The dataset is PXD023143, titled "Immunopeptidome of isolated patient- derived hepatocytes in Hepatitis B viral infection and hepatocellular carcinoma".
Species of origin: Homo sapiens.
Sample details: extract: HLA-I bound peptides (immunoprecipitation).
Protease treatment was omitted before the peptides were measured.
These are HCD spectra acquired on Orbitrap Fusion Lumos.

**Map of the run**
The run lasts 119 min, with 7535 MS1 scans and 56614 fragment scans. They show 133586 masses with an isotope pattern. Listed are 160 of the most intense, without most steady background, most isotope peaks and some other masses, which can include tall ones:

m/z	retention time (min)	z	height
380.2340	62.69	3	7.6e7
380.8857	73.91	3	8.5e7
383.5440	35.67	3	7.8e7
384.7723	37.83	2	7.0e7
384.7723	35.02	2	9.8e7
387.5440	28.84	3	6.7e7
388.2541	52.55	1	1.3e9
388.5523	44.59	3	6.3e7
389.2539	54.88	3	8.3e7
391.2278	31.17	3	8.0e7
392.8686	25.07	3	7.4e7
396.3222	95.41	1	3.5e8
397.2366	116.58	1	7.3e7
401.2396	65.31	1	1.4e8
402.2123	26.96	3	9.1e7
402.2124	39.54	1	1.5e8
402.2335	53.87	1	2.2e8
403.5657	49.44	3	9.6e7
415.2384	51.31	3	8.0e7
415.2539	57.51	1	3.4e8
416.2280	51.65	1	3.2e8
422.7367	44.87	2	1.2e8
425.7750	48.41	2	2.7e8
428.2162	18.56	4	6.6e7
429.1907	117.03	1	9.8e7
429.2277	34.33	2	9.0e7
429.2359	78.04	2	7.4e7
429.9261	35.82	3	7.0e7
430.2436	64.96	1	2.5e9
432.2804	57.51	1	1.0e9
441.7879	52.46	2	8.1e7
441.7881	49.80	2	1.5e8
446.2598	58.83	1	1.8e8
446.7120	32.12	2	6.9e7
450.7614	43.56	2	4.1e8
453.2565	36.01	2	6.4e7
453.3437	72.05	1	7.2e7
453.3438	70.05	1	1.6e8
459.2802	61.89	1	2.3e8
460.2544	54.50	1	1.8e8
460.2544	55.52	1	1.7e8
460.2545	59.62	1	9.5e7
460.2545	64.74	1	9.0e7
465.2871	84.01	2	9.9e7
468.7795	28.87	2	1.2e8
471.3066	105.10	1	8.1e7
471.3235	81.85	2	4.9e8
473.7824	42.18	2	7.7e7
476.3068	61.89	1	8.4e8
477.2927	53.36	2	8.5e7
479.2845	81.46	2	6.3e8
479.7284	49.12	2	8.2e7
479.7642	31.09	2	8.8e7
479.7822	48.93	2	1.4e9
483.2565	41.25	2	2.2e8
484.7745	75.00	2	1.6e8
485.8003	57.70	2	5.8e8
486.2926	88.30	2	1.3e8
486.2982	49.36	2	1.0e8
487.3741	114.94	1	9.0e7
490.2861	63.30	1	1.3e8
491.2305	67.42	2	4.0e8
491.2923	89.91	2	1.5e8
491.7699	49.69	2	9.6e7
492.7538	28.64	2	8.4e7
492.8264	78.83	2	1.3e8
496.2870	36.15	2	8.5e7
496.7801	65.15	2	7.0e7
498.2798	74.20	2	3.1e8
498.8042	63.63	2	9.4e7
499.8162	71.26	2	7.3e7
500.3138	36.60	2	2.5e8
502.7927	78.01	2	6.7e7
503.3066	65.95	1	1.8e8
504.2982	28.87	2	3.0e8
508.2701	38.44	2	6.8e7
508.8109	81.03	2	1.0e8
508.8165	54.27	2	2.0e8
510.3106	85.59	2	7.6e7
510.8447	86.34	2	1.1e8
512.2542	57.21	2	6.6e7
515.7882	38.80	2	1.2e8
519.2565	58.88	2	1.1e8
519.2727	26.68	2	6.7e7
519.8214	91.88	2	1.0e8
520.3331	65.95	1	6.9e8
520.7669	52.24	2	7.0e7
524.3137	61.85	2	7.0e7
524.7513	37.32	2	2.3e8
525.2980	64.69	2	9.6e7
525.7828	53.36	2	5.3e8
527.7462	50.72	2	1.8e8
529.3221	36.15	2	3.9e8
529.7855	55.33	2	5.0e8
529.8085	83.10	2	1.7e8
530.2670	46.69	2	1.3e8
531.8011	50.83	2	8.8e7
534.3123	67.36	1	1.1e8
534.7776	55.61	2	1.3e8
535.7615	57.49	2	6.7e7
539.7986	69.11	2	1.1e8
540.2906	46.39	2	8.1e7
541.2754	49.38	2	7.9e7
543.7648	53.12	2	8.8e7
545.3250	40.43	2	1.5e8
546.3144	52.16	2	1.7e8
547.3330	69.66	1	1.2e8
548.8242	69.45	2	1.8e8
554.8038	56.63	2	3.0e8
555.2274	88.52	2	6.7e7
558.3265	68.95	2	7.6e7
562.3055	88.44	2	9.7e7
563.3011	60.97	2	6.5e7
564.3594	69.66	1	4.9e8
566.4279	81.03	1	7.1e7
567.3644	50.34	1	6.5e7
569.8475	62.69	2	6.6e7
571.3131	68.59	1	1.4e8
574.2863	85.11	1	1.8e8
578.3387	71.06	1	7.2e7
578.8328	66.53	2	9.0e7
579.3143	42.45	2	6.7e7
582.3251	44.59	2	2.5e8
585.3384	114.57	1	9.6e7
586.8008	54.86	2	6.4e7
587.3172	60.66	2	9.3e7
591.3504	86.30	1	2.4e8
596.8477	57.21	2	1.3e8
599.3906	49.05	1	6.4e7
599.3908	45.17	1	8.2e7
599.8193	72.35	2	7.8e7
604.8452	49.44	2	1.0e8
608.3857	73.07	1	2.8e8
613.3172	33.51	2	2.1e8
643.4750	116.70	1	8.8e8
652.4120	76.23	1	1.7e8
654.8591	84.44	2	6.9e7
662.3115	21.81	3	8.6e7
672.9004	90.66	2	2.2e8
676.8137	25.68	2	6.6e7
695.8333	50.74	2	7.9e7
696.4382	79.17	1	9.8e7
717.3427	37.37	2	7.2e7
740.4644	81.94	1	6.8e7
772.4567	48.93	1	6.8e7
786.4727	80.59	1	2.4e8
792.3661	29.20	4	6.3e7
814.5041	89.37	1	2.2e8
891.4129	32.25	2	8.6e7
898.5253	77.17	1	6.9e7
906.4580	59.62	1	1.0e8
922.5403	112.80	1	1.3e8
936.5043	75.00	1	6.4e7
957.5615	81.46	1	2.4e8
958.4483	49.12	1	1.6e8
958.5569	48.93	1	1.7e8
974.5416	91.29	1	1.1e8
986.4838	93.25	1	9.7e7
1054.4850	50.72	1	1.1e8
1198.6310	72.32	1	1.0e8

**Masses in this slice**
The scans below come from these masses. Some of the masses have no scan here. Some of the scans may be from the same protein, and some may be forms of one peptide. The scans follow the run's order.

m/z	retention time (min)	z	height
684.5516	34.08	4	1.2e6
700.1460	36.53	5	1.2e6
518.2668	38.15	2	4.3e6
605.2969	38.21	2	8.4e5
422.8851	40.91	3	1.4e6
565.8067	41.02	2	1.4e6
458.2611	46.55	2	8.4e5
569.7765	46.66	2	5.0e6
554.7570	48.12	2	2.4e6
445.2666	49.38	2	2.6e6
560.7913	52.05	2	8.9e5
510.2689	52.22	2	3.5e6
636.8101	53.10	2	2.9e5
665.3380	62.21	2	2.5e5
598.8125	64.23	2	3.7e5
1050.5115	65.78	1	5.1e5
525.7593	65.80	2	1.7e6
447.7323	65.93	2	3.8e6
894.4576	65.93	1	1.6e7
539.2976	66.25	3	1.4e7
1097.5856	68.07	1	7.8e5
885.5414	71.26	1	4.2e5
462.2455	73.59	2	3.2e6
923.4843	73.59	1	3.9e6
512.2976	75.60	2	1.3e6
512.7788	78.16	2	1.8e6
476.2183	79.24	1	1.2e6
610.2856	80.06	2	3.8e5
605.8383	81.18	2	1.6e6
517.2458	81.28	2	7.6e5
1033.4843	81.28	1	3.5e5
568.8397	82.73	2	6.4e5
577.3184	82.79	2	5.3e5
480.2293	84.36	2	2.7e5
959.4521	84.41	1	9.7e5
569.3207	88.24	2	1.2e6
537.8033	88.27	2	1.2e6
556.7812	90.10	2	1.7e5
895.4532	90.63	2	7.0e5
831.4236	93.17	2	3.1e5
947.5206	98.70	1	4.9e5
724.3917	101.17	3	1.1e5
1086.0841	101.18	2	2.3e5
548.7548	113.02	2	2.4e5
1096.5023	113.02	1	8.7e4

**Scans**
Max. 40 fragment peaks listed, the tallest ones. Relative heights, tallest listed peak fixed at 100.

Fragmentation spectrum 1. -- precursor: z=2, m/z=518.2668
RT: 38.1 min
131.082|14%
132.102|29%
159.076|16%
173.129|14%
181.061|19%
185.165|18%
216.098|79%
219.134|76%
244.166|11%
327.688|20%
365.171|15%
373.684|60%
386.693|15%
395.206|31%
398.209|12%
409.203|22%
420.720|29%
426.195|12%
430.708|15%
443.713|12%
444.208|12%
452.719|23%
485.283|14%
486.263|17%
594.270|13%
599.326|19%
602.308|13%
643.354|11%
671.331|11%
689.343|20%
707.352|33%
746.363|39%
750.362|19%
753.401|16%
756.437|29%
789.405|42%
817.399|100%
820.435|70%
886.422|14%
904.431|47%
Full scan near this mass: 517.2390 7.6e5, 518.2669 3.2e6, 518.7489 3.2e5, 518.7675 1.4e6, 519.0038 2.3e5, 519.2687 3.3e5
Interpretation: SQIRNM(+15.99)ASL - almost certain
Peak annotations:
131.082,internal AS-CO
132.102,y1
159.076,internal AS
216.098,b2
219.134,y2
365.171,b6-NH3^2
373.684,b6^2
409.203,b7^2
443.713,b8-H2O^2
444.208,b8-NH3^2
452.719,b8^2
485.283,b4
599.326,b5
643.354,y6-CH4SO
689.343,y6-H2O
707.352,y6
746.363,b6
753.401,b7-CH4SO
756.437,y7-CH4SO
789.405,a7
817.399,b7
820.435,y7
886.422,b8-H2O
904.431,b8

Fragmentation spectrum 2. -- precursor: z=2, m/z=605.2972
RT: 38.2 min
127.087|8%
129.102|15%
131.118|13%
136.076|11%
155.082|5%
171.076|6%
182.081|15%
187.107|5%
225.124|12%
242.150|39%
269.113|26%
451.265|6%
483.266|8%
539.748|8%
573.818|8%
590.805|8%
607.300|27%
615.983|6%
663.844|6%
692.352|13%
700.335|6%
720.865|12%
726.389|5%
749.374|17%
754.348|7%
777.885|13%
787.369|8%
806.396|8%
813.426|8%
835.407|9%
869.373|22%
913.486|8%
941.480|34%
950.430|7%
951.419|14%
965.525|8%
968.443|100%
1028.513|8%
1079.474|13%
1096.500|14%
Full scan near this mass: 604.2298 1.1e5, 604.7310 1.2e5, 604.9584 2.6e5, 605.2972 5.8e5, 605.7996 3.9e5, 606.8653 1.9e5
Interpretation: IQVDRNSQSY - almost certain
Peak annotations:
136.076,Y immonium
182.081,y1
225.124,b2-NH3
242.150,b2
269.113,y2
539.748,y9-H2O^2
726.389,b6
754.348,y6
813.426,b7
869.373,y7
913.486,a8
941.480,b8
950.430,y8-H2O
951.419,y8-NH3
968.443,y8
1028.513,b9
1079.474,y9-NH3
1096.500,y9

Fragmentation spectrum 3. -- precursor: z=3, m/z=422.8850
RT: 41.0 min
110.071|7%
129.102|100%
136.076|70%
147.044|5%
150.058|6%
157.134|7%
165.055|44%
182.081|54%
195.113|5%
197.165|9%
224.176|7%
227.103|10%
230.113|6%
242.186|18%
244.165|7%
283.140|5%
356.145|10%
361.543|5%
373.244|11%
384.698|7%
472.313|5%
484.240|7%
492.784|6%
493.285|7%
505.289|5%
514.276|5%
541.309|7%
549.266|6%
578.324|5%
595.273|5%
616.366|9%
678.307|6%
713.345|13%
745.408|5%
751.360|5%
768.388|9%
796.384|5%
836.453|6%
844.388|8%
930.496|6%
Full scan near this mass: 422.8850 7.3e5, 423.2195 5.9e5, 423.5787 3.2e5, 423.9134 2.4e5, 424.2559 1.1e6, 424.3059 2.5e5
Interpretation: KLPEEKTQMY - about even
Peak annotations:
136.076,Y immonium
182.081,y1
224.176,b2-H2O
242.186,b2
356.145,internal PEE
484.240,internal PEEK
713.345,internal PEEKTQ

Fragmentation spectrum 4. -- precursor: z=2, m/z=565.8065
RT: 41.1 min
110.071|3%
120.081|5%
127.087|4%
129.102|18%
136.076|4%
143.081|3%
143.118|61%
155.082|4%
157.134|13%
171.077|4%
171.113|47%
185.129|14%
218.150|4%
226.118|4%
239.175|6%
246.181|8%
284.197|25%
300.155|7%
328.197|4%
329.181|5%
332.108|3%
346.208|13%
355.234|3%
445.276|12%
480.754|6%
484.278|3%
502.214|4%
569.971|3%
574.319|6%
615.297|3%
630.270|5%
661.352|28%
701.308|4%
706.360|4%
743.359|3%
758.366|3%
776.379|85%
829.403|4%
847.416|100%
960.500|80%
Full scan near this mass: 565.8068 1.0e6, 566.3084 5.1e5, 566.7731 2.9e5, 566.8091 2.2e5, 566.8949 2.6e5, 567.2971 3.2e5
Interpretation: AVLADSEVQAK - almost certain
Peak annotations:
129.102,y1-H2O
143.118,a2
157.134,internal LA-CO
171.113,b2
185.129,internal LA
218.150,y2
284.197,b3
300.155,internal LAD
328.197,y3-H2O
329.181,y3-NH3
332.108,internal DSE
346.208,y3
355.234,b4
445.276,y4
480.754,y9^2
574.319,y5
661.352,y6
758.366,y7-H2O
776.379,y7
829.403,y8-H2O
847.416,y8
960.500,y9

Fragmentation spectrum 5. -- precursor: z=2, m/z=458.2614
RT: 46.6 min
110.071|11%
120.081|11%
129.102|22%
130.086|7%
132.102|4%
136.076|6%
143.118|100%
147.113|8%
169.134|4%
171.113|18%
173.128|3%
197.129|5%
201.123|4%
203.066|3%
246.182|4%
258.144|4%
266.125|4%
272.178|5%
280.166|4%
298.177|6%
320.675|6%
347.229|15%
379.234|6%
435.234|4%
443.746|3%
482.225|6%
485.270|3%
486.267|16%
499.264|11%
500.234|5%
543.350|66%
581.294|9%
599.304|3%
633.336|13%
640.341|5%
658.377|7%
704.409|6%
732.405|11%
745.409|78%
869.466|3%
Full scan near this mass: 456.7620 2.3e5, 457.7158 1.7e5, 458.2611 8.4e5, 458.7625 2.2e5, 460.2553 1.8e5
Interpretation: GISDPVTVK - almost certain
Peak annotations:
129.102,y1-H2O
130.086,y1-NH3
143.118,a2
147.113,y1
169.134,internal PV-CO
171.113,b2
173.128,internal IS-CO
197.129,internal PV
201.123,internal IS
203.066,internal SD
246.182,y2
258.144,b3
272.178,y5^2
280.166,internal PVT-H2O
298.177,internal PVT
347.229,y3
543.350,y5
658.377,y6
745.409,y7

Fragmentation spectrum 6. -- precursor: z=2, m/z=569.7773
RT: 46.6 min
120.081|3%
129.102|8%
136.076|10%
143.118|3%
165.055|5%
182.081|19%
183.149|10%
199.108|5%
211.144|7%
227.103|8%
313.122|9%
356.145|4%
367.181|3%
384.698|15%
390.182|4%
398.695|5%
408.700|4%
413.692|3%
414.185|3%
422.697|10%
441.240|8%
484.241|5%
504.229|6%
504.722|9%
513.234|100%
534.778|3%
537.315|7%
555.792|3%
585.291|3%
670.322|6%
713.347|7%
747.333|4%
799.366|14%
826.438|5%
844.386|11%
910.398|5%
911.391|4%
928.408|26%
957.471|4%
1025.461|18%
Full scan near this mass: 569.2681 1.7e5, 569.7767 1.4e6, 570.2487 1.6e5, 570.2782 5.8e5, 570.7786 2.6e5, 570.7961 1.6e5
Interpretation: LPEEKTQMY - almost certain
Peak annotations:
136.076,Y immonium
182.081,y1
183.149,a2
199.108,internal PE-CO
211.144,b2
227.103,internal PE
313.122,y2
356.145,internal PEE
484.241,internal PEEK
504.229,y8-H2O^2
504.722,y8-NH3^2
513.234,y8^2
585.291,internal PEEKT
670.322,y5
713.347,internal PEEKTQ
799.366,y6
826.438,b7
910.398,y7-H2O
928.408,y7
957.471,b8
1025.461,y8

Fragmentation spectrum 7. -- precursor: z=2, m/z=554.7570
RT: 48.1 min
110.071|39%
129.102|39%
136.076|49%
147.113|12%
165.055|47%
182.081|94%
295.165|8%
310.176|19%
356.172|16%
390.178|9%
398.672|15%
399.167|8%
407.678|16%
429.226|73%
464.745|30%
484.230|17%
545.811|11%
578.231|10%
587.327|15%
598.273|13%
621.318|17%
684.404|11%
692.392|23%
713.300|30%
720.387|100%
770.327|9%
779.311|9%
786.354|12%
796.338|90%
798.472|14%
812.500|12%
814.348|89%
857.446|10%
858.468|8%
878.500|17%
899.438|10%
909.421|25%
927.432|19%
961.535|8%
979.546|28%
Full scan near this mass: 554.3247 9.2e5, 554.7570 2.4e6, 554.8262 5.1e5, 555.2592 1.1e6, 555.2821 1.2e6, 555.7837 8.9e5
Interpretation: AFHQNDTIY - almost certain
Peak annotations:
110.071,H immonium
136.076,Y immonium
182.081,y1
295.165,y2
356.172,b3
398.672,b7-H2O^2
399.167,b7-NH3^2
407.678,b7^2
484.230,b4
598.273,b5
713.300,b6
786.354,a7
796.338,b7-H2O
814.348,b7
899.438,a8
909.421,b8-H2O
927.432,b8
Another precursor seems to contribute: RVAMYVHAY (2+, m/z 555.28): y3 390.178, b5 621.318, b6 720.387, b7 857.446

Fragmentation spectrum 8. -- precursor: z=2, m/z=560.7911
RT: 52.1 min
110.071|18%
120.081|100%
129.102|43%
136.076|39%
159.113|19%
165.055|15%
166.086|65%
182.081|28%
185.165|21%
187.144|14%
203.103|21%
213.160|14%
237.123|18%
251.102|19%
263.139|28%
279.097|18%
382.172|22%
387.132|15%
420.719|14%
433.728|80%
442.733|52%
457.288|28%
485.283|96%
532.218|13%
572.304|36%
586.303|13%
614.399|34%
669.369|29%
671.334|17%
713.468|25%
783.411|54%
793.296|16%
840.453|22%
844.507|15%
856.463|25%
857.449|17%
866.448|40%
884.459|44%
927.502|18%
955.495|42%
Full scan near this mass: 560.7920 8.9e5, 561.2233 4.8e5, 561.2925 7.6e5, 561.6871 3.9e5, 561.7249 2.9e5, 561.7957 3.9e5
Interpretation: RTNLPSNTAF - almost certain
Peak annotations:
120.081,F immonium
166.086,y1
237.123,y2
433.728,b8-H2O^2
442.733,b8^2
457.288,a4
485.283,b4
669.369,b6
783.411,b7
856.463,a8
866.448,b8-H2O
884.459,b8
927.502,a9
955.495,b9

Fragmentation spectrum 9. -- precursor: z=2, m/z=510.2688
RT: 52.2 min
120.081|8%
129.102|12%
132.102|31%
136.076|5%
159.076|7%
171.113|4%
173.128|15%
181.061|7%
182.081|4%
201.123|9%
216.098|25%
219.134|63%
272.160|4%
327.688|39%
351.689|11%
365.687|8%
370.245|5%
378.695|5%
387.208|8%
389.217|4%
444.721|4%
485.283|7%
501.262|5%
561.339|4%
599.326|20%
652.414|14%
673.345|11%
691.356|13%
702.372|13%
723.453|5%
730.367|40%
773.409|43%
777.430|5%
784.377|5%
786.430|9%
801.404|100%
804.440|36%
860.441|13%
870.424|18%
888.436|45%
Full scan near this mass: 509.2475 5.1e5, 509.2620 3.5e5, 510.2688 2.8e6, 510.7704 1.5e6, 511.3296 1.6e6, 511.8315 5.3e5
Compared with scan 1, this peptide measures about 16.00 Da lighter. Recurring here: that scan's b2, b4, b5, y1 and y2. Shifted by that mass, divided by the ion's charge: that scan's b6 to 730.367, b6^2 to 365.687, b7 to 801.404, b8 to 888.436, b8^2 to 444.721.
Interpretation: SQIRNMASL - almost certain
Peak annotations:
132.102,y1
159.076,internal AS
201.123,y2-H2O
216.098,b2
219.134,y2
272.160,y3-H2O
365.687,b6^2
444.721,b8^2
485.283,b4
501.262,prec-H2O^2
599.326,b5
673.345,y6-H2O
691.356,y6
702.372,a6
730.367,b6
773.409,a7
784.377,b7-NH3
786.430,y7-H2O
801.404,b7
804.440,y7
860.441,a8
870.424,b8-H2O
888.436,b8

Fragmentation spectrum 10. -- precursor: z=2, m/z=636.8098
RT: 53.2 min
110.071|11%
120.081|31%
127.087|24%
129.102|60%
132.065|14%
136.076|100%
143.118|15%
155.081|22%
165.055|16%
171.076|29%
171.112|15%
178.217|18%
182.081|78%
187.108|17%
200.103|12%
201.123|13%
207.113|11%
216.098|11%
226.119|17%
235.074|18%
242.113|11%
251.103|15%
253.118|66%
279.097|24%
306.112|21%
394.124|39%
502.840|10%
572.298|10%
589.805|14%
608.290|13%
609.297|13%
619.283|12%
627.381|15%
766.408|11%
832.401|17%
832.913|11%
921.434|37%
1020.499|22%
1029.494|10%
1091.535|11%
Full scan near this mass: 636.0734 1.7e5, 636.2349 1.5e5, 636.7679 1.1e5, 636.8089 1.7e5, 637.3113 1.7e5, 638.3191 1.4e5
Interpretation: YDDLSKQAVAY - almost certain
Peak annotations:
136.076,Y immonium
143.118,internal AV-CO
171.112,internal AV
182.081,y1
200.103,internal QA
201.123,internal LS
251.103,a2
253.118,y2
279.097,b2
394.124,b3
766.408,y7
921.434,b8
1020.499,b9
1091.535,b10

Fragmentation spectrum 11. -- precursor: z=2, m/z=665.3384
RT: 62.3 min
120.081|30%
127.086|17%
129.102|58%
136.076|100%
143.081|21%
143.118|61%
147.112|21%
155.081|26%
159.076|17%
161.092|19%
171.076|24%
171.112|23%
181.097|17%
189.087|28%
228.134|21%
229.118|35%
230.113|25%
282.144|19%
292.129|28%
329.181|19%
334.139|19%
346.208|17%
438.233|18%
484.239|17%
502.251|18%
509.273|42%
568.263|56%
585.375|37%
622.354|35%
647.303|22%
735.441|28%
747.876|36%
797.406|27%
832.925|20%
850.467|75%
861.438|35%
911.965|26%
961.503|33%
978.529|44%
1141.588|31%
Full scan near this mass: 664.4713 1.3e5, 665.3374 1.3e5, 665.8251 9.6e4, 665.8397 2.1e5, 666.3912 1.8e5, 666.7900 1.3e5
Interpretation: STYQDILYQAK - almost certain
Peak annotations:
129.102,y1-H2O
136.076,Y immonium
147.112,y1
161.092,a2
171.076,b2-H2O
189.087,b2
229.118,internal DI
292.129,internal YQ
329.181,y3-NH3
334.139,b3-H2O
346.208,y3
509.273,y4
622.354,y5
735.441,y6
850.467,y7
961.503,y8-NH3
978.529,y8
1141.588,y9

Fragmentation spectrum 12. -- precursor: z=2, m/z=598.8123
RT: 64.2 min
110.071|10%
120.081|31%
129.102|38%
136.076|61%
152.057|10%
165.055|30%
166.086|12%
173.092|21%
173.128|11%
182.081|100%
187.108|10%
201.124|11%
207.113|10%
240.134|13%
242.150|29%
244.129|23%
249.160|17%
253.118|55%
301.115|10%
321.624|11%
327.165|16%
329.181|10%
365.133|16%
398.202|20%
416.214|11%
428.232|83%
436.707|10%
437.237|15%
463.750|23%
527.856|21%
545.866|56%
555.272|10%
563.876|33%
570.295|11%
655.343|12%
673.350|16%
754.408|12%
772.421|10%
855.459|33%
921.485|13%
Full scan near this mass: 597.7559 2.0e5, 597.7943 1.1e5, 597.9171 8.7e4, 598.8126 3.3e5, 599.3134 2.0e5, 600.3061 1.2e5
Interpretation: IQSSISGVTAAY - almost certain
Peak annotations:
136.076,Y immonium
182.081,y1
242.150,b2
244.129,internal SGV
253.118,y2
329.181,b3
398.202,b4-H2O
416.214,b4
655.343,b7-H2O
673.350,b7
754.408,b8-H2O
772.421,b8
855.459,b9-H2O

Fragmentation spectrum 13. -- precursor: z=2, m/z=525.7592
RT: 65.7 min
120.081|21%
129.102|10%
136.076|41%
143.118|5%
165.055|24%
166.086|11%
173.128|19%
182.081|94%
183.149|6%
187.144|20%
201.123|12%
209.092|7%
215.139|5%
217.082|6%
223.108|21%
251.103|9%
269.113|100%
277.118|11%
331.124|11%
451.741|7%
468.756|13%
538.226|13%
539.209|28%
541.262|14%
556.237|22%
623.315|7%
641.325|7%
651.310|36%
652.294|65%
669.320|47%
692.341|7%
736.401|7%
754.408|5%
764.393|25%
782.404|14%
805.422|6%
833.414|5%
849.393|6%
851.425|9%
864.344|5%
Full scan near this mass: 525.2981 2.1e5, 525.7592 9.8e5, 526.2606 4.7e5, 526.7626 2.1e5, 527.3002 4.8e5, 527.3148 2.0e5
Interpretation: QPSENLISY - almost certain
Peak annotations:
136.076,Y immonium
173.128,internal IS-CO
182.081,y1
201.123,internal IS
209.092,b2-NH3
217.082,internal SE
251.103,y2-H2O
269.113,y2
331.124,internal SEN
538.226,b5-H2O
539.209,b5-NH3
541.262,internal PSENL
556.237,b5
641.325,a6
651.310,b6-H2O
652.294,b6-NH3
669.320,b6
754.408,a7
764.393,b7-H2O
782.404,b7
851.425,b8-H2O

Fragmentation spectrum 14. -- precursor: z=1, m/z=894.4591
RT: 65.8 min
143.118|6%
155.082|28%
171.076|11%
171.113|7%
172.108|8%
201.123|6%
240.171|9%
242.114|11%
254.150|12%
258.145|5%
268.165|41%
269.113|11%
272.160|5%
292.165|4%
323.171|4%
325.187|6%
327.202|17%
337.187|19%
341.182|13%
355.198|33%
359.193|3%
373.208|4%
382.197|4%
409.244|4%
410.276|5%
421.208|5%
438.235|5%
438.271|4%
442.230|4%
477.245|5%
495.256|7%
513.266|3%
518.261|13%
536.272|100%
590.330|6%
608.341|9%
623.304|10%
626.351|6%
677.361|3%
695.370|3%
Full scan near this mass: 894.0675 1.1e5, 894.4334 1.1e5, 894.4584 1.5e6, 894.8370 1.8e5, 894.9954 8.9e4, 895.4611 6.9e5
Interpretation: GLTSPGLSY - almost certain
Peak annotations:
143.118,a2
155.082,internal PG
171.113,b2
201.123,internal LS
242.114,internal SPG
258.145,internal GLS
268.165,internal PGL
269.113,y2
272.160,b3
341.182,b4-H2O
355.198,internal SPGL
359.193,b4
382.197,y3
421.208,y4-H2O
438.235,b5-H2O
495.256,b6-H2O
513.266,b6
518.261,y5-H2O
536.272,y5
608.341,b7-H2O
623.304,y6
626.351,b7
695.370,b8-H2O

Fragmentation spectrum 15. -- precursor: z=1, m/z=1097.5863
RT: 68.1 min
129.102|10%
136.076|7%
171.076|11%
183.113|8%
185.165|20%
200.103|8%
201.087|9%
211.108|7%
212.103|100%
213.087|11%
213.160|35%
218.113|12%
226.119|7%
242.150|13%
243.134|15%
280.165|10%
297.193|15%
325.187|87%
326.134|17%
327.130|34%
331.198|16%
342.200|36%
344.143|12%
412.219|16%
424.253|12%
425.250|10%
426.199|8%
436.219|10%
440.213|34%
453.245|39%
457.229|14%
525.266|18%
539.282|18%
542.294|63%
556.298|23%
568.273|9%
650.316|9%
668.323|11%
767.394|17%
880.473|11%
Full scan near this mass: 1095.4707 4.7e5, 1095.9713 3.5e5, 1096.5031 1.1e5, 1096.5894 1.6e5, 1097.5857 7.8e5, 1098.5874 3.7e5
Interpretation: VLEVDPNIQA - almost certain
Peak annotations:
185.165,a2
200.103,y2-H2O
213.160,b2
218.113,y2
325.187,internal PNI
326.134,internal EVD-H2O
327.130,internal DPN
331.198,y3
342.200,b3
344.143,internal EVD
426.199,internal VDPN
440.213,internal DPNI
453.245,internal PNIQ
457.229,internal LEVD
525.266,y5-NH3
542.294,y5
556.298,b5
767.394,b7
880.473,b8

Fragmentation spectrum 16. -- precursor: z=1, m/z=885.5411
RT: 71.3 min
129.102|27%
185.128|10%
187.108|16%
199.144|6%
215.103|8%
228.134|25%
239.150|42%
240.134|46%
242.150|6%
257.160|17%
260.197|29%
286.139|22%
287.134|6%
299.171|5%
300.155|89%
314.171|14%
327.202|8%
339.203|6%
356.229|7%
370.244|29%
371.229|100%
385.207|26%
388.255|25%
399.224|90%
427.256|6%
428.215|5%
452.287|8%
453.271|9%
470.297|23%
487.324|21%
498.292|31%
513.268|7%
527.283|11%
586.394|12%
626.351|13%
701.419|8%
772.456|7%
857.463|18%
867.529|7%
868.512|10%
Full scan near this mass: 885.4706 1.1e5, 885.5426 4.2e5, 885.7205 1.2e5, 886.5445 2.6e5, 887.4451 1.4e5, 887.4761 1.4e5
Interpretation: LADVVQKL - almost certain
Peak annotations:
185.128,b2
187.108,internal DV-CO
199.144,internal VV
215.103,internal DV
228.134,internal VQ
257.160,internal QK
260.197,y2
286.139,internal ADV
300.155,b3
314.171,internal DVV
327.202,internal VVQ
356.229,internal VQK
370.244,y3-H2O
371.229,a4
385.207,internal ADVV
388.255,y3
399.224,b4
470.297,y4-NH3
487.324,y4
498.292,b5
586.394,y5
626.351,b6
701.419,y6
772.456,y7
867.529,prec-H2O
868.512,prec-NH3

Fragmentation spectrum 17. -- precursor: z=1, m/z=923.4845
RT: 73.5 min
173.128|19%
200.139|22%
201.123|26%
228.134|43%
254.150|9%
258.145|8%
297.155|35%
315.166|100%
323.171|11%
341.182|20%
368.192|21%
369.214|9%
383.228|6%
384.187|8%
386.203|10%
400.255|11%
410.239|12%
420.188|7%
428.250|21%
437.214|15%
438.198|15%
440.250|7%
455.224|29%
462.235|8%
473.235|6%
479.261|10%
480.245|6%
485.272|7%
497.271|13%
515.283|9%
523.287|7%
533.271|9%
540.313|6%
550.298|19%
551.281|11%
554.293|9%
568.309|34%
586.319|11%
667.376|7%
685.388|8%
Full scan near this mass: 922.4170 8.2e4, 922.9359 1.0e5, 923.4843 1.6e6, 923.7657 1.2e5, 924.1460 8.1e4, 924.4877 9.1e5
Interpretation: SINLSAVGY - almost certain
Peak annotations:
173.128,a2
200.139,internal IN-CO
201.123,b2
228.134,internal IN
258.145,internal SAV
315.166,b3
386.203,internal NLSA
400.255,a4
410.239,b4-H2O
428.250,b4
497.271,b5-H2O
515.283,b5
568.309,b6-H2O
586.319,b6
667.376,b7-H2O
685.388,b7

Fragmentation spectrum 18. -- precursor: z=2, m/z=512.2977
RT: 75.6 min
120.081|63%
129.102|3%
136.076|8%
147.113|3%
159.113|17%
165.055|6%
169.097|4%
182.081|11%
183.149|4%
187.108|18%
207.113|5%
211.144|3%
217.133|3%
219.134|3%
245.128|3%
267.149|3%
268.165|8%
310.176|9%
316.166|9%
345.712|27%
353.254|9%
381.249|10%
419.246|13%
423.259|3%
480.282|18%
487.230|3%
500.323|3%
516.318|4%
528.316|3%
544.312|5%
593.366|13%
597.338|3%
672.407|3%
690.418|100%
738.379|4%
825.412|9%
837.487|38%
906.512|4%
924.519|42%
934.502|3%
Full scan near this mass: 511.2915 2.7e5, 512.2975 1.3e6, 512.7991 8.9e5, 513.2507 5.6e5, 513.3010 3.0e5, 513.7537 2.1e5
Interpretation: VSFPIGIYK - almost certain
Peak annotations:
120.081,F immonium
129.102,y1-H2O
136.076,Y immonium
147.113,y1
159.113,a2
169.097,b2-H2O
183.149,internal PI-CO
187.108,b2
211.144,internal PI
217.133,internal FP-CO
245.128,internal FP
268.165,internal PIG
310.176,y2
316.166,b3-H2O
345.712,y6^2
381.249,internal PIGI
419.246,y7^2
423.259,y3
480.282,y4
516.318,a5
544.312,b5
593.366,y5
690.418,y6
837.487,y7
906.512,y8-H2O
924.519,y8

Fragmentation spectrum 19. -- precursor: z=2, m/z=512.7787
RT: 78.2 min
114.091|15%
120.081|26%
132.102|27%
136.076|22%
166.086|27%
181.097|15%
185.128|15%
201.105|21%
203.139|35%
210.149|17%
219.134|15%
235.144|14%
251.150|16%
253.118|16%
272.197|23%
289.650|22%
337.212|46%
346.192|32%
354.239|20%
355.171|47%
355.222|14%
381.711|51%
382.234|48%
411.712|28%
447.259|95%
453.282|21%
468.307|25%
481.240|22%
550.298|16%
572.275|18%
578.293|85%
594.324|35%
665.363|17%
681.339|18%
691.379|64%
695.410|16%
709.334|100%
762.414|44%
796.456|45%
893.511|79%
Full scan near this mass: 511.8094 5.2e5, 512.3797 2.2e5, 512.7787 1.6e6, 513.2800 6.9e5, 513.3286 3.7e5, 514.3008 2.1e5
Interpretation: MPTELHIAL - almost certain
Peak annotations:
114.091,y1-H2O
132.102,y1
185.128,y2-H2O
201.105,a2
203.139,y2
251.150,internal LH
355.171,b6^2
411.712,b7^2
447.259,y8^2
453.282,y4
481.240,internal TELH
572.275,b5
578.293,internal PTELH
681.339,a6
691.379,internal PTELHI
695.410,y6
709.334,b6
796.456,y7
893.511,y8

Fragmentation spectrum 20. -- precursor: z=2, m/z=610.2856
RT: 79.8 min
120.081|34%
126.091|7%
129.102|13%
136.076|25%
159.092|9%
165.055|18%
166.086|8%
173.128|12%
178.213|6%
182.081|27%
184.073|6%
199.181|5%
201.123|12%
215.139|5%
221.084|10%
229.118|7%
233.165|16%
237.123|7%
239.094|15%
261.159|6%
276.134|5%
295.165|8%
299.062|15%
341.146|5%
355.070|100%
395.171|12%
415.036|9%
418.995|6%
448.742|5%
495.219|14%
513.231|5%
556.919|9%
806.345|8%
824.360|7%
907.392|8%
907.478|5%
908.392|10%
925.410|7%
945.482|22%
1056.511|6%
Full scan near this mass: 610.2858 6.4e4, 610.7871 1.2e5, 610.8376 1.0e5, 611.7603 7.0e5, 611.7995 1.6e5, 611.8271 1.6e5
Interpretation: EPWPENATLY - highly likely
Peak annotations:
136.076,Y immonium
159.092,W immonium
182.081,y1
295.165,y2
341.146,internal PEN
395.171,b3-H2O
513.231,internal PENAT
806.345,b7-H2O
824.360,b7
907.392,b8-H2O
908.392,b8-NH3
925.410,b8

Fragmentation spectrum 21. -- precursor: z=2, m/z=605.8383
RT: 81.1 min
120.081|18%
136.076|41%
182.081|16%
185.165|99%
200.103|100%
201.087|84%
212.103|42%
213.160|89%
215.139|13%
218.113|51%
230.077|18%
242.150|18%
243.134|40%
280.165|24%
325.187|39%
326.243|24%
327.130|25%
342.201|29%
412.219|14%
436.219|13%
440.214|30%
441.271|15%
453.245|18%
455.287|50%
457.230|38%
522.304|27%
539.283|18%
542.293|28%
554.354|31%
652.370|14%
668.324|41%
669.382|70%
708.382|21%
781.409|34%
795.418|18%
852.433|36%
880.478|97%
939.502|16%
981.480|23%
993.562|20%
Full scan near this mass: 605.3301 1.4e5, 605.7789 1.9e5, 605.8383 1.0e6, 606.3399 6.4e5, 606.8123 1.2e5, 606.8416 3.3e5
Relative to scan 15, this peptide measures about 113.08 Da heavier. Shared peaks include that scan's y2 and y5. Shifted by that mass: scan 15's b2 to 326.243 (b3 here), b3 to 455.287 (b4 here), b5 to 669.382 (b6 here), b7 to 880.478 (b8 here), b8 to 993.562 (b9 here).
Interpretation: LVLEVDPNIQA - almost certain
Peak annotations:
185.165,a2
200.103,y2-H2O
201.087,y2-NH3
212.103,internal PN
213.160,b2
215.139,internal LE-CO
218.113,y2
242.150,internal IQ
243.134,internal LE
325.187,internal PNI
326.243,b3
327.130,internal DPN
342.201,internal VLE
440.214,internal DPNI
441.271,internal VLEV
453.245,internal PNIQ
455.287,b4
457.230,internal LEVD
542.293,y5
554.354,b5
669.382,b6
880.478,b8
981.480,y9-NH3
993.562,b9

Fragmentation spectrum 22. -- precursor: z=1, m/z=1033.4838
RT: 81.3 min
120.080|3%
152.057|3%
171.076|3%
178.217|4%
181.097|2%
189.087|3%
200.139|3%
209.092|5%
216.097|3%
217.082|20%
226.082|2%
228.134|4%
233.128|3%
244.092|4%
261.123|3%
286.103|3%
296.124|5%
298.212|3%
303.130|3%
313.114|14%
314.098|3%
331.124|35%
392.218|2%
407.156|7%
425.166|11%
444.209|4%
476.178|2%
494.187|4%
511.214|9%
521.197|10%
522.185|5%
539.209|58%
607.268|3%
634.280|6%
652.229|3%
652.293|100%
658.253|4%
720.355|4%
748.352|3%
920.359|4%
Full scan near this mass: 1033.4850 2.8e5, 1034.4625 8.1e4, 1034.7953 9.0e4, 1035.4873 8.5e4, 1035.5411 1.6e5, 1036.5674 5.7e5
Interpretation: (-17.03)-QPSENLISY - almost certain
Peak annotations:
181.097,a2
189.087,internal SE-CO
200.139,internal NL-CO
209.092,b2
216.097,internal EN-CO
217.082,internal SE
226.082,internal EN-H2O
228.134,internal NL
244.092,internal EN
296.124,b3
313.114,internal SEN-H2O
331.124,internal SEN
407.156,b4-H2O
425.166,b4
444.209,internal SENL
511.214,a5
521.197,b5-H2O
522.185,b5-NH3
539.209,b5
634.280,b6-H2O
652.293,b6
720.355,y6-H2O
748.352,b7-NH3

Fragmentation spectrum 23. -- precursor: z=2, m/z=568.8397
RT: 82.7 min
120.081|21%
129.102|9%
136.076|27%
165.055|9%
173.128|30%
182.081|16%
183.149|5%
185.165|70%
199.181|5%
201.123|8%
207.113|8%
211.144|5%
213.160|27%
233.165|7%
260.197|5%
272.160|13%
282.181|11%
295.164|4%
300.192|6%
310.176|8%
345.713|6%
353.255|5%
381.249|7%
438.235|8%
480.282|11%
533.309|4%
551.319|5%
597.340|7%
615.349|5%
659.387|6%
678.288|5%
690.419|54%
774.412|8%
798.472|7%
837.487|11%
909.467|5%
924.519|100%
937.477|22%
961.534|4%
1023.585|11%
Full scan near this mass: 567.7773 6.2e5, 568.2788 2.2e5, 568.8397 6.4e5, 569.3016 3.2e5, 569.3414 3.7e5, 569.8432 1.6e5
Relative to scan 18, the neutral mass is about 113.08 Da heavier. The peaks in common include that scan's y2, y4, y6, y6^2, y7 and y8. Shifted by that mass: scan 18's b2 to 300.192 (b3 here).
Interpretation: LVSFPIGIYK - almost certain
Peak annotations:
120.081,F immonium
129.102,y1-H2O
136.076,Y immonium
183.149,internal PI-CO
185.165,a2
211.144,internal PI
213.160,b2
282.181,b3-H2O
300.192,b3
310.176,y2
345.713,y6^2
381.249,internal PIGI
480.282,y4
690.419,y6
837.487,y7
924.519,y8
1023.585,y9

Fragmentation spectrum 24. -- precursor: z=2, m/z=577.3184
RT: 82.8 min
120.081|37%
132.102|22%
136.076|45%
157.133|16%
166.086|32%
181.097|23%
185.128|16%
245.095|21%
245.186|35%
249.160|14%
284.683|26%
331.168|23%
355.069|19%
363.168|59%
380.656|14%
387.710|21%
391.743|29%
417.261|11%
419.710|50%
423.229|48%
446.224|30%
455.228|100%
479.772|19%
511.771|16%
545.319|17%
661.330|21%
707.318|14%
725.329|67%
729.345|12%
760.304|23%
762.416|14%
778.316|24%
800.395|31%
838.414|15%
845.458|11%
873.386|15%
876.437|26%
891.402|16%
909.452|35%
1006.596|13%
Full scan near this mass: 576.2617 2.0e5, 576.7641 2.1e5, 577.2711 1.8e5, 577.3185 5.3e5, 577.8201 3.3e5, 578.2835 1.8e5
Relative to scan 19, the neutral mass is about 129.08 Da heavier. Recurring here: that scan's y1. Shifted by that mass, divided by the ion's charge: that scan's b6 to 838.414 (b7 here), b6^2 to 419.710 (b7^2 here).
Interpretation: M(+15.99)PTELHIALL - almost certain
Peak annotations:
132.102,y1
157.133,internal IA-CO
181.097,b2-CH4SO
185.128,internal IA
245.095,b2
245.186,y2
363.168,b6^2
419.710,b7^2
446.224,b8-H2O^2
455.228,b8^2
511.771,b9^2
545.319,prec-CH4SO^2
661.330,b6-CH4SO
707.318,b6-H2O
725.329,b6
838.414,b7
909.452,b8
1006.596,y9

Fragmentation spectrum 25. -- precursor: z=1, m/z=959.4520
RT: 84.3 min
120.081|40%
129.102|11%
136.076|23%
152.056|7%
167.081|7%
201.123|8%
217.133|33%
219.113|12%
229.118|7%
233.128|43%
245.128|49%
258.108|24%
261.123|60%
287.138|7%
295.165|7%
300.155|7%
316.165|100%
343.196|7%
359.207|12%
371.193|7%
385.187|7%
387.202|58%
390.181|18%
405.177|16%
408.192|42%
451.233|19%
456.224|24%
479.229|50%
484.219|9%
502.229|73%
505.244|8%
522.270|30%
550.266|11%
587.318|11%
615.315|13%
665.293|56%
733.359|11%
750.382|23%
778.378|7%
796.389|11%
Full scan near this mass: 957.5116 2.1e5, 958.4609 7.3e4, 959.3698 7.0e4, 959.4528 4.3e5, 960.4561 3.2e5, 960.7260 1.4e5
Interpretation: YPFAADLY - almost certain
Peak annotations:
120.081,F immonium
136.076,Y immonium
233.128,a2
258.108,internal AAD
261.123,b2
295.165,y2
300.155,internal ADL
316.165,internal PFA
371.193,internal AADL
387.202,internal PFAA
405.177,internal FAAD
408.192,b3
451.233,a4
479.229,b4
502.229,internal PFAAD
522.270,a5
550.266,b5
615.315,internal PFAADL
665.293,b6
750.382,a7
778.378,b7
796.389,y7

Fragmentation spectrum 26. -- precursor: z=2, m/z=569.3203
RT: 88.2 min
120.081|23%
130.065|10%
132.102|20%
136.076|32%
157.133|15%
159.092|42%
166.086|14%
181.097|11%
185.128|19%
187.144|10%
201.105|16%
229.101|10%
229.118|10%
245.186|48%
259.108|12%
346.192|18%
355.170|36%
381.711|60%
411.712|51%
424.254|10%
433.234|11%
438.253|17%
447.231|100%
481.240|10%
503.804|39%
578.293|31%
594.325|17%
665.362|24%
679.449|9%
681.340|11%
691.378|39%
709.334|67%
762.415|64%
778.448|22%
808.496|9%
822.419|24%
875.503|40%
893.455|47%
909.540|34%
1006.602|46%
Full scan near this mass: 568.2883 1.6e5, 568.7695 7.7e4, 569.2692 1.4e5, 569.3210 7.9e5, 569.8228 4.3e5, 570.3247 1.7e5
Compared with scan 24, the neutral mass is about 16.00 Da lighter. Recurring here: scan 24's y1, y2 and y9. Moved by the same mass, divided by the ion's charge: that scan's b2 to 229.101, b6 to 709.334, b6^2 to 355.170, b7 to 822.419, b7^2 to 411.712.
Interpretation: MPTELHIALL - almost certain
Peak annotations:
132.102,y1
157.133,internal IA-CO
185.128,internal IA
201.105,a2
229.101,b2
245.186,y2
355.170,b6^2
411.712,b7^2
447.231,b8^2
481.240,internal TELH
503.804,y9^2
578.293,internal PTELH
679.449,y6
681.340,a6
691.378,internal PTELHI
709.334,b6
808.496,y7
822.419,b7
893.455,b8
909.540,y8
1006.602,y9

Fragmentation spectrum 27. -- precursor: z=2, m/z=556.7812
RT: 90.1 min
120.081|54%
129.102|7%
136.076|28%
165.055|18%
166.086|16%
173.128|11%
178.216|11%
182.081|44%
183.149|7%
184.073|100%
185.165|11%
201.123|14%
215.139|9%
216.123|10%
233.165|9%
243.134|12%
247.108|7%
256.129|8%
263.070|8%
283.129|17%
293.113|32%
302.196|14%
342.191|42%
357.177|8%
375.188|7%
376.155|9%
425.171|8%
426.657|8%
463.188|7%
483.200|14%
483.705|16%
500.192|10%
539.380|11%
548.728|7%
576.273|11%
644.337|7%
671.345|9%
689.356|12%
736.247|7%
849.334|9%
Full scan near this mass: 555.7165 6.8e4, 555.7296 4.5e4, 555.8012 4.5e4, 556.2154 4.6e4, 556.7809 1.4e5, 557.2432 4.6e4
Interpretation: TVM(+15.99)DLLLEY - almost certain
Peak annotations:
136.076,Y immonium
173.128,a2
182.081,y1
201.123,b2
293.113,y2-H2O
376.155,internal M(+15.99)DL
463.188,b4
576.273,b5
671.345,b6-H2O
689.356,b6

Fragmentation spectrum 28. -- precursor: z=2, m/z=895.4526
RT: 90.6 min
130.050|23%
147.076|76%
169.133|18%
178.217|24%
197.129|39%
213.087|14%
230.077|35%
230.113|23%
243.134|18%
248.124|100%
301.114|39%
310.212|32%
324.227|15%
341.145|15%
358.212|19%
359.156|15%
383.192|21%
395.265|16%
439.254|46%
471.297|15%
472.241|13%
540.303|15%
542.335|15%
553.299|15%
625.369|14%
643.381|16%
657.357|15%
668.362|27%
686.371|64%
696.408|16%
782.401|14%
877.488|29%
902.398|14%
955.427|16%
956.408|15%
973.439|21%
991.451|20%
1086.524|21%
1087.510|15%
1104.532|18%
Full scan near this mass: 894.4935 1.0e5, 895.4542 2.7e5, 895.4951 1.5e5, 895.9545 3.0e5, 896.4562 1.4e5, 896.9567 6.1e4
Interpretation: NDAFGGGSLTALPVIETQ - highly likely
Peak annotations:
130.050,y1-NH3
147.076,y1
169.133,internal PV-CO
197.129,internal PV
230.077,b2
230.113,y2-H2O
243.134,internal IE
248.124,y2
301.114,b3
310.212,internal LPV
359.156,y3-H2O
439.254,internal PVIE
472.241,y4-H2O
540.303,internal PVIET
668.362,y6-H2O
686.371,y6
902.398,b10-H2O
973.439,b11-H2O
991.451,b11
1086.524,b12-H2O
1087.510,b12-NH3
1104.532,b12

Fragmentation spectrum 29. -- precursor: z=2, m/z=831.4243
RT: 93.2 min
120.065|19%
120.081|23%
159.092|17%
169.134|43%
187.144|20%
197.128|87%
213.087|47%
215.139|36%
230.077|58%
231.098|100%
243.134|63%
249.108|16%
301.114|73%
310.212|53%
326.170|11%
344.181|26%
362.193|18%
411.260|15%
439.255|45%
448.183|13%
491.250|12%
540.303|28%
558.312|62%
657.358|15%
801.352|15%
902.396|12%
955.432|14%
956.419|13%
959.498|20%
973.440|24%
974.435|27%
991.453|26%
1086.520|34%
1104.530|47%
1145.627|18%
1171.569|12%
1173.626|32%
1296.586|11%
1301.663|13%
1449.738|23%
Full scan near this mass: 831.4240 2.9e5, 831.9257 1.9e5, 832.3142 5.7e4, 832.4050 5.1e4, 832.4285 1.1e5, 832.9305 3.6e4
Against scan 28, this peptide measures about 128.06 Da lighter. The peaks in common include that scan's b2, b3, b11 and b12. Moved by the same mass: that scan's y2 to 120.065 (y1 here), y6 to 558.312 (y5 here).
Interpretation: NDAFGGGSLTALPVIET - almost certain
Peak annotations:
120.065,y1
120.081,F immonium
169.134,internal PV-CO
187.144,internal LT-CO
197.128,internal PV
215.139,internal LT
230.077,b2
231.098,y2-H2O
243.134,internal IE
249.108,y2
301.114,b3
310.212,internal LPV
344.181,y3-H2O
362.193,y3
439.255,internal PVIE
448.183,b4
540.303,y5-H2O
558.312,y5
801.352,b9-H2O
902.396,b10-H2O
973.440,b11-H2O
974.435,b11-H2O M+1
991.453,b11
1086.520,b12-H2O
1104.530,b12

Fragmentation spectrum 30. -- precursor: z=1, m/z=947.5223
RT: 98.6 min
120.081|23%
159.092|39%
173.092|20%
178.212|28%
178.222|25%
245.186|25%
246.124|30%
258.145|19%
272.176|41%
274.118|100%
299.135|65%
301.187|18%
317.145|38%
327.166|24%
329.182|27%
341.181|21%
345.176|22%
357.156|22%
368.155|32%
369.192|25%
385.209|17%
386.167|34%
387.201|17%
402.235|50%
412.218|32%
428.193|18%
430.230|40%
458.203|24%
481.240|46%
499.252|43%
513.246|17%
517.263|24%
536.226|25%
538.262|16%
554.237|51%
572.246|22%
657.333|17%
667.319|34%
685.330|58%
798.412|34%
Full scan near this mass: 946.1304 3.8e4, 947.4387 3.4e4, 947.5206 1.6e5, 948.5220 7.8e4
Interpretation: TASGISWIL - almost certain
Peak annotations:
159.092,W immonium
173.092,b2
245.186,y2
258.145,internal SGI
299.135,b4-H2O
317.145,b4
329.182,internal ASGI
345.176,internal SGIS
369.192,internal ISW-H2O
387.201,internal ISW
402.235,a5
412.218,b5-H2O
430.230,b5
499.252,b6-H2O
517.263,b6
685.330,b7-H2O
798.412,b8-H2O

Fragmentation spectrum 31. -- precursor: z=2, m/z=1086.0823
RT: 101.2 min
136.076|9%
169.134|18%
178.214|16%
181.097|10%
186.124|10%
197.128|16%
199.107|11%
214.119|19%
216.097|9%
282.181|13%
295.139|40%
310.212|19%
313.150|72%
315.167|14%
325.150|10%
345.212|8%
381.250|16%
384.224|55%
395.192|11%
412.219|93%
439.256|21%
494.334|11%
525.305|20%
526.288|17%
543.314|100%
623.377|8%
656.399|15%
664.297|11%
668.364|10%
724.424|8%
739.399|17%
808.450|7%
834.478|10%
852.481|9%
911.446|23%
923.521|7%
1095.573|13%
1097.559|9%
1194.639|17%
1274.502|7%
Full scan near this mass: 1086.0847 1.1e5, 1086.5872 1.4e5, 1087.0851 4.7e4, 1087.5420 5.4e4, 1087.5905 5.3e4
Interpretation: ALPVIETQAGDVSAYIPTNVI - almost certain
Peak annotations:
136.076,Y immonium
282.181,b3
295.139,internal PTN-H2O
310.212,internal LPV
313.150,internal PTN
315.167,internal TNV
345.212,y3
381.250,b4
412.219,internal PTNV
439.256,internal PVIE
494.334,b5
525.305,y5-H2O
526.288,y5-NH3
543.314,y5
623.377,b6
656.399,y6
668.364,internal PVIETQ
724.424,b7
834.478,b8-H2O
852.481,b8
923.521,b9
1095.573,b11
1194.639,b12

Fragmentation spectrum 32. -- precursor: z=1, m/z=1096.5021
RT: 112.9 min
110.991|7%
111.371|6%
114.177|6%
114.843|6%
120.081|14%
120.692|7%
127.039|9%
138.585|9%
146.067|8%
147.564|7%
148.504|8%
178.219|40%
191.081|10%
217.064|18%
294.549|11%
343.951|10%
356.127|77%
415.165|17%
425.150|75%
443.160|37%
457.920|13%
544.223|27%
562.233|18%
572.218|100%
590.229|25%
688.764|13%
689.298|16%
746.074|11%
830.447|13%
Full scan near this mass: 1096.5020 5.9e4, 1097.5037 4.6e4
Interpretation: (-17.03)-QPM(+15.99)SFVLEF - almost certain
Peak annotations:
120.081,F immonium
356.127,b3
415.165,a4
425.150,b4-H2O
443.160,b4
562.233,a5
572.218,b5-H2O
590.229,b5
689.298,b6

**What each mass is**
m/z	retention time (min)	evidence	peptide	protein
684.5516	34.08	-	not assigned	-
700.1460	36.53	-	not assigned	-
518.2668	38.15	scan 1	SQIRNM(+15.99)ASL	AOX1
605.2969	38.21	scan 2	IQVDRNSQSY	CYP4A11 (or a close relative)
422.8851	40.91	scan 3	KLPEEKTQMY (uncertain)	AOX1, if the peptide is right
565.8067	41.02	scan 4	AVLADSEVQAK	AOX1
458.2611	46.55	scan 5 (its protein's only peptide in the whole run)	GISDPVTVK	OLFM1 (rests on one peptide)
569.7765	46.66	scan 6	LPEEKTQMY	AOX1
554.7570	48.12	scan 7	AFHQNDTIY	CYP4A11
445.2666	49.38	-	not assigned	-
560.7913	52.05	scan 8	RTNLPSNTAF	AOX1
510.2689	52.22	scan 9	SQIRNMASL	AOX1
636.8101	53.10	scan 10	YDDLSKQAVAY	ATP5F1A
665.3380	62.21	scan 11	STYQDILYQAK	IQGAP1
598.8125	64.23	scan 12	IQSSISGVTAAY	IQGAP1
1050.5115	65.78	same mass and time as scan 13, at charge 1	QPSENLISY	RB1
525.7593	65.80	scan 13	QPSENLISY	RB1
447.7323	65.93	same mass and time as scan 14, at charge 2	GLTSPGLSY	KRT8 (or a close relative)
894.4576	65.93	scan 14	GLTSPGLSY	KRT8 (or a close relative)
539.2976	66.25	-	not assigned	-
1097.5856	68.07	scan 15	VLEVDPNIQA	KRT8 (or a close relative)
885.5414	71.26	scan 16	LADVVQKL	AOX1
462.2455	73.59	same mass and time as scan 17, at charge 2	SINLSAVGY	AOX1
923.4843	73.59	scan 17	SINLSAVGY	AOX1
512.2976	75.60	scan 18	VSFPIGIYK	LRRC20
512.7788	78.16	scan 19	MPTELHIAL	AOX1
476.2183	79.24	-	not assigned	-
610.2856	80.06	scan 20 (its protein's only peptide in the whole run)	EPWPENATLY	MTX2 (rests on one peptide)
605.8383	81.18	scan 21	LVLEVDPNIQA	KRT8 (or a close relative)
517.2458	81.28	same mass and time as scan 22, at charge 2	(-17.03)-QPSENLISY	RB1
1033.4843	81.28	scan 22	(-17.03)-QPSENLISY	RB1
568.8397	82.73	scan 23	LVSFPIGIYK	LRRC20
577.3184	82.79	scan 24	M(+15.99)PTELHIALL	AOX1
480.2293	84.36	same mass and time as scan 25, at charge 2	YPFAADLY	IQGAP1
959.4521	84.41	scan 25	YPFAADLY	IQGAP1
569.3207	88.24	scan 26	MPTELHIALL	AOX1
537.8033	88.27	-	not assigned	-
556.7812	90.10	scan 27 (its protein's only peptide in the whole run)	TVM(+15.99)DLLLEY	OASL (rests on one peptide)
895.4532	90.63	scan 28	NDAFGGGSLTALPVIETQ	ATP5F1A
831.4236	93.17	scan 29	NDAFGGGSLTALPVIET	ATP5F1A
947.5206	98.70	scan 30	TASGISWIL	CYP4A11 (or a close relative)
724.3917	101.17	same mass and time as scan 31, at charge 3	ALPVIETQAGDVSAYIPTNVI	ATP5F1A
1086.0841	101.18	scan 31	ALPVIETQAGDVSAYIPTNVI	ATP5F1A
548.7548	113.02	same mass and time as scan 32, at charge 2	(-17.03)-QPM(+15.99)SFVLEF	NAP1L1 (or a close relative)
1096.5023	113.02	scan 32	(-17.03)-QPM(+15.99)SFVLEF	NAP1L1 (or a close relative)

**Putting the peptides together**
- Scans 1, 4, 6, 8, 9, 16, 17, 19, 24 and 26: 8 peptides of Aldehyde oxidase (AOX1, Q06278). These scans cover residues 319-334, 347-355, 677-687, 911-920, 1133-1141 and 1244-1253 of its 1338 residues. Scan 3 may belong here too.
- Scans 2, 7 and 30: 3 peptides of Cytochrome P450 4A11 (CYP4A11, Q02928). These scans cover residues 208-217, 235-243 and 326-334 of its 519 residues. 2 of the peptides could also come from a close relative.
- Scans 10, 28, 29 and 31: 4 peptides of ATP synthase F(1) complex subunit alpha, mitochondrial (ATP5F1A, P25705). These scans cover residues 311-321 and 356-386 of its 553 residues.
- Scans 11, 12 and 25: 3 peptides of Ras GTPase-activating-like protein IQGAP1 (IQGAP1, P46940). These scans cover residues 256-266, 422-429 and 725-736 of its 1657 residues.
- Scans 14, 15 and 21: 3 peptides of Keratin, type II cytoskeletal 8 (KRT8, P05787). These scans cover residues 76-86 and 429-437 of its 483 residues.
- Scans 18 and 23: 2 peptides of Leucine-rich repeat-containing protein 20 (LRRC20, Q8TCA0). These scans cover residues 34-43 of its 184 residues.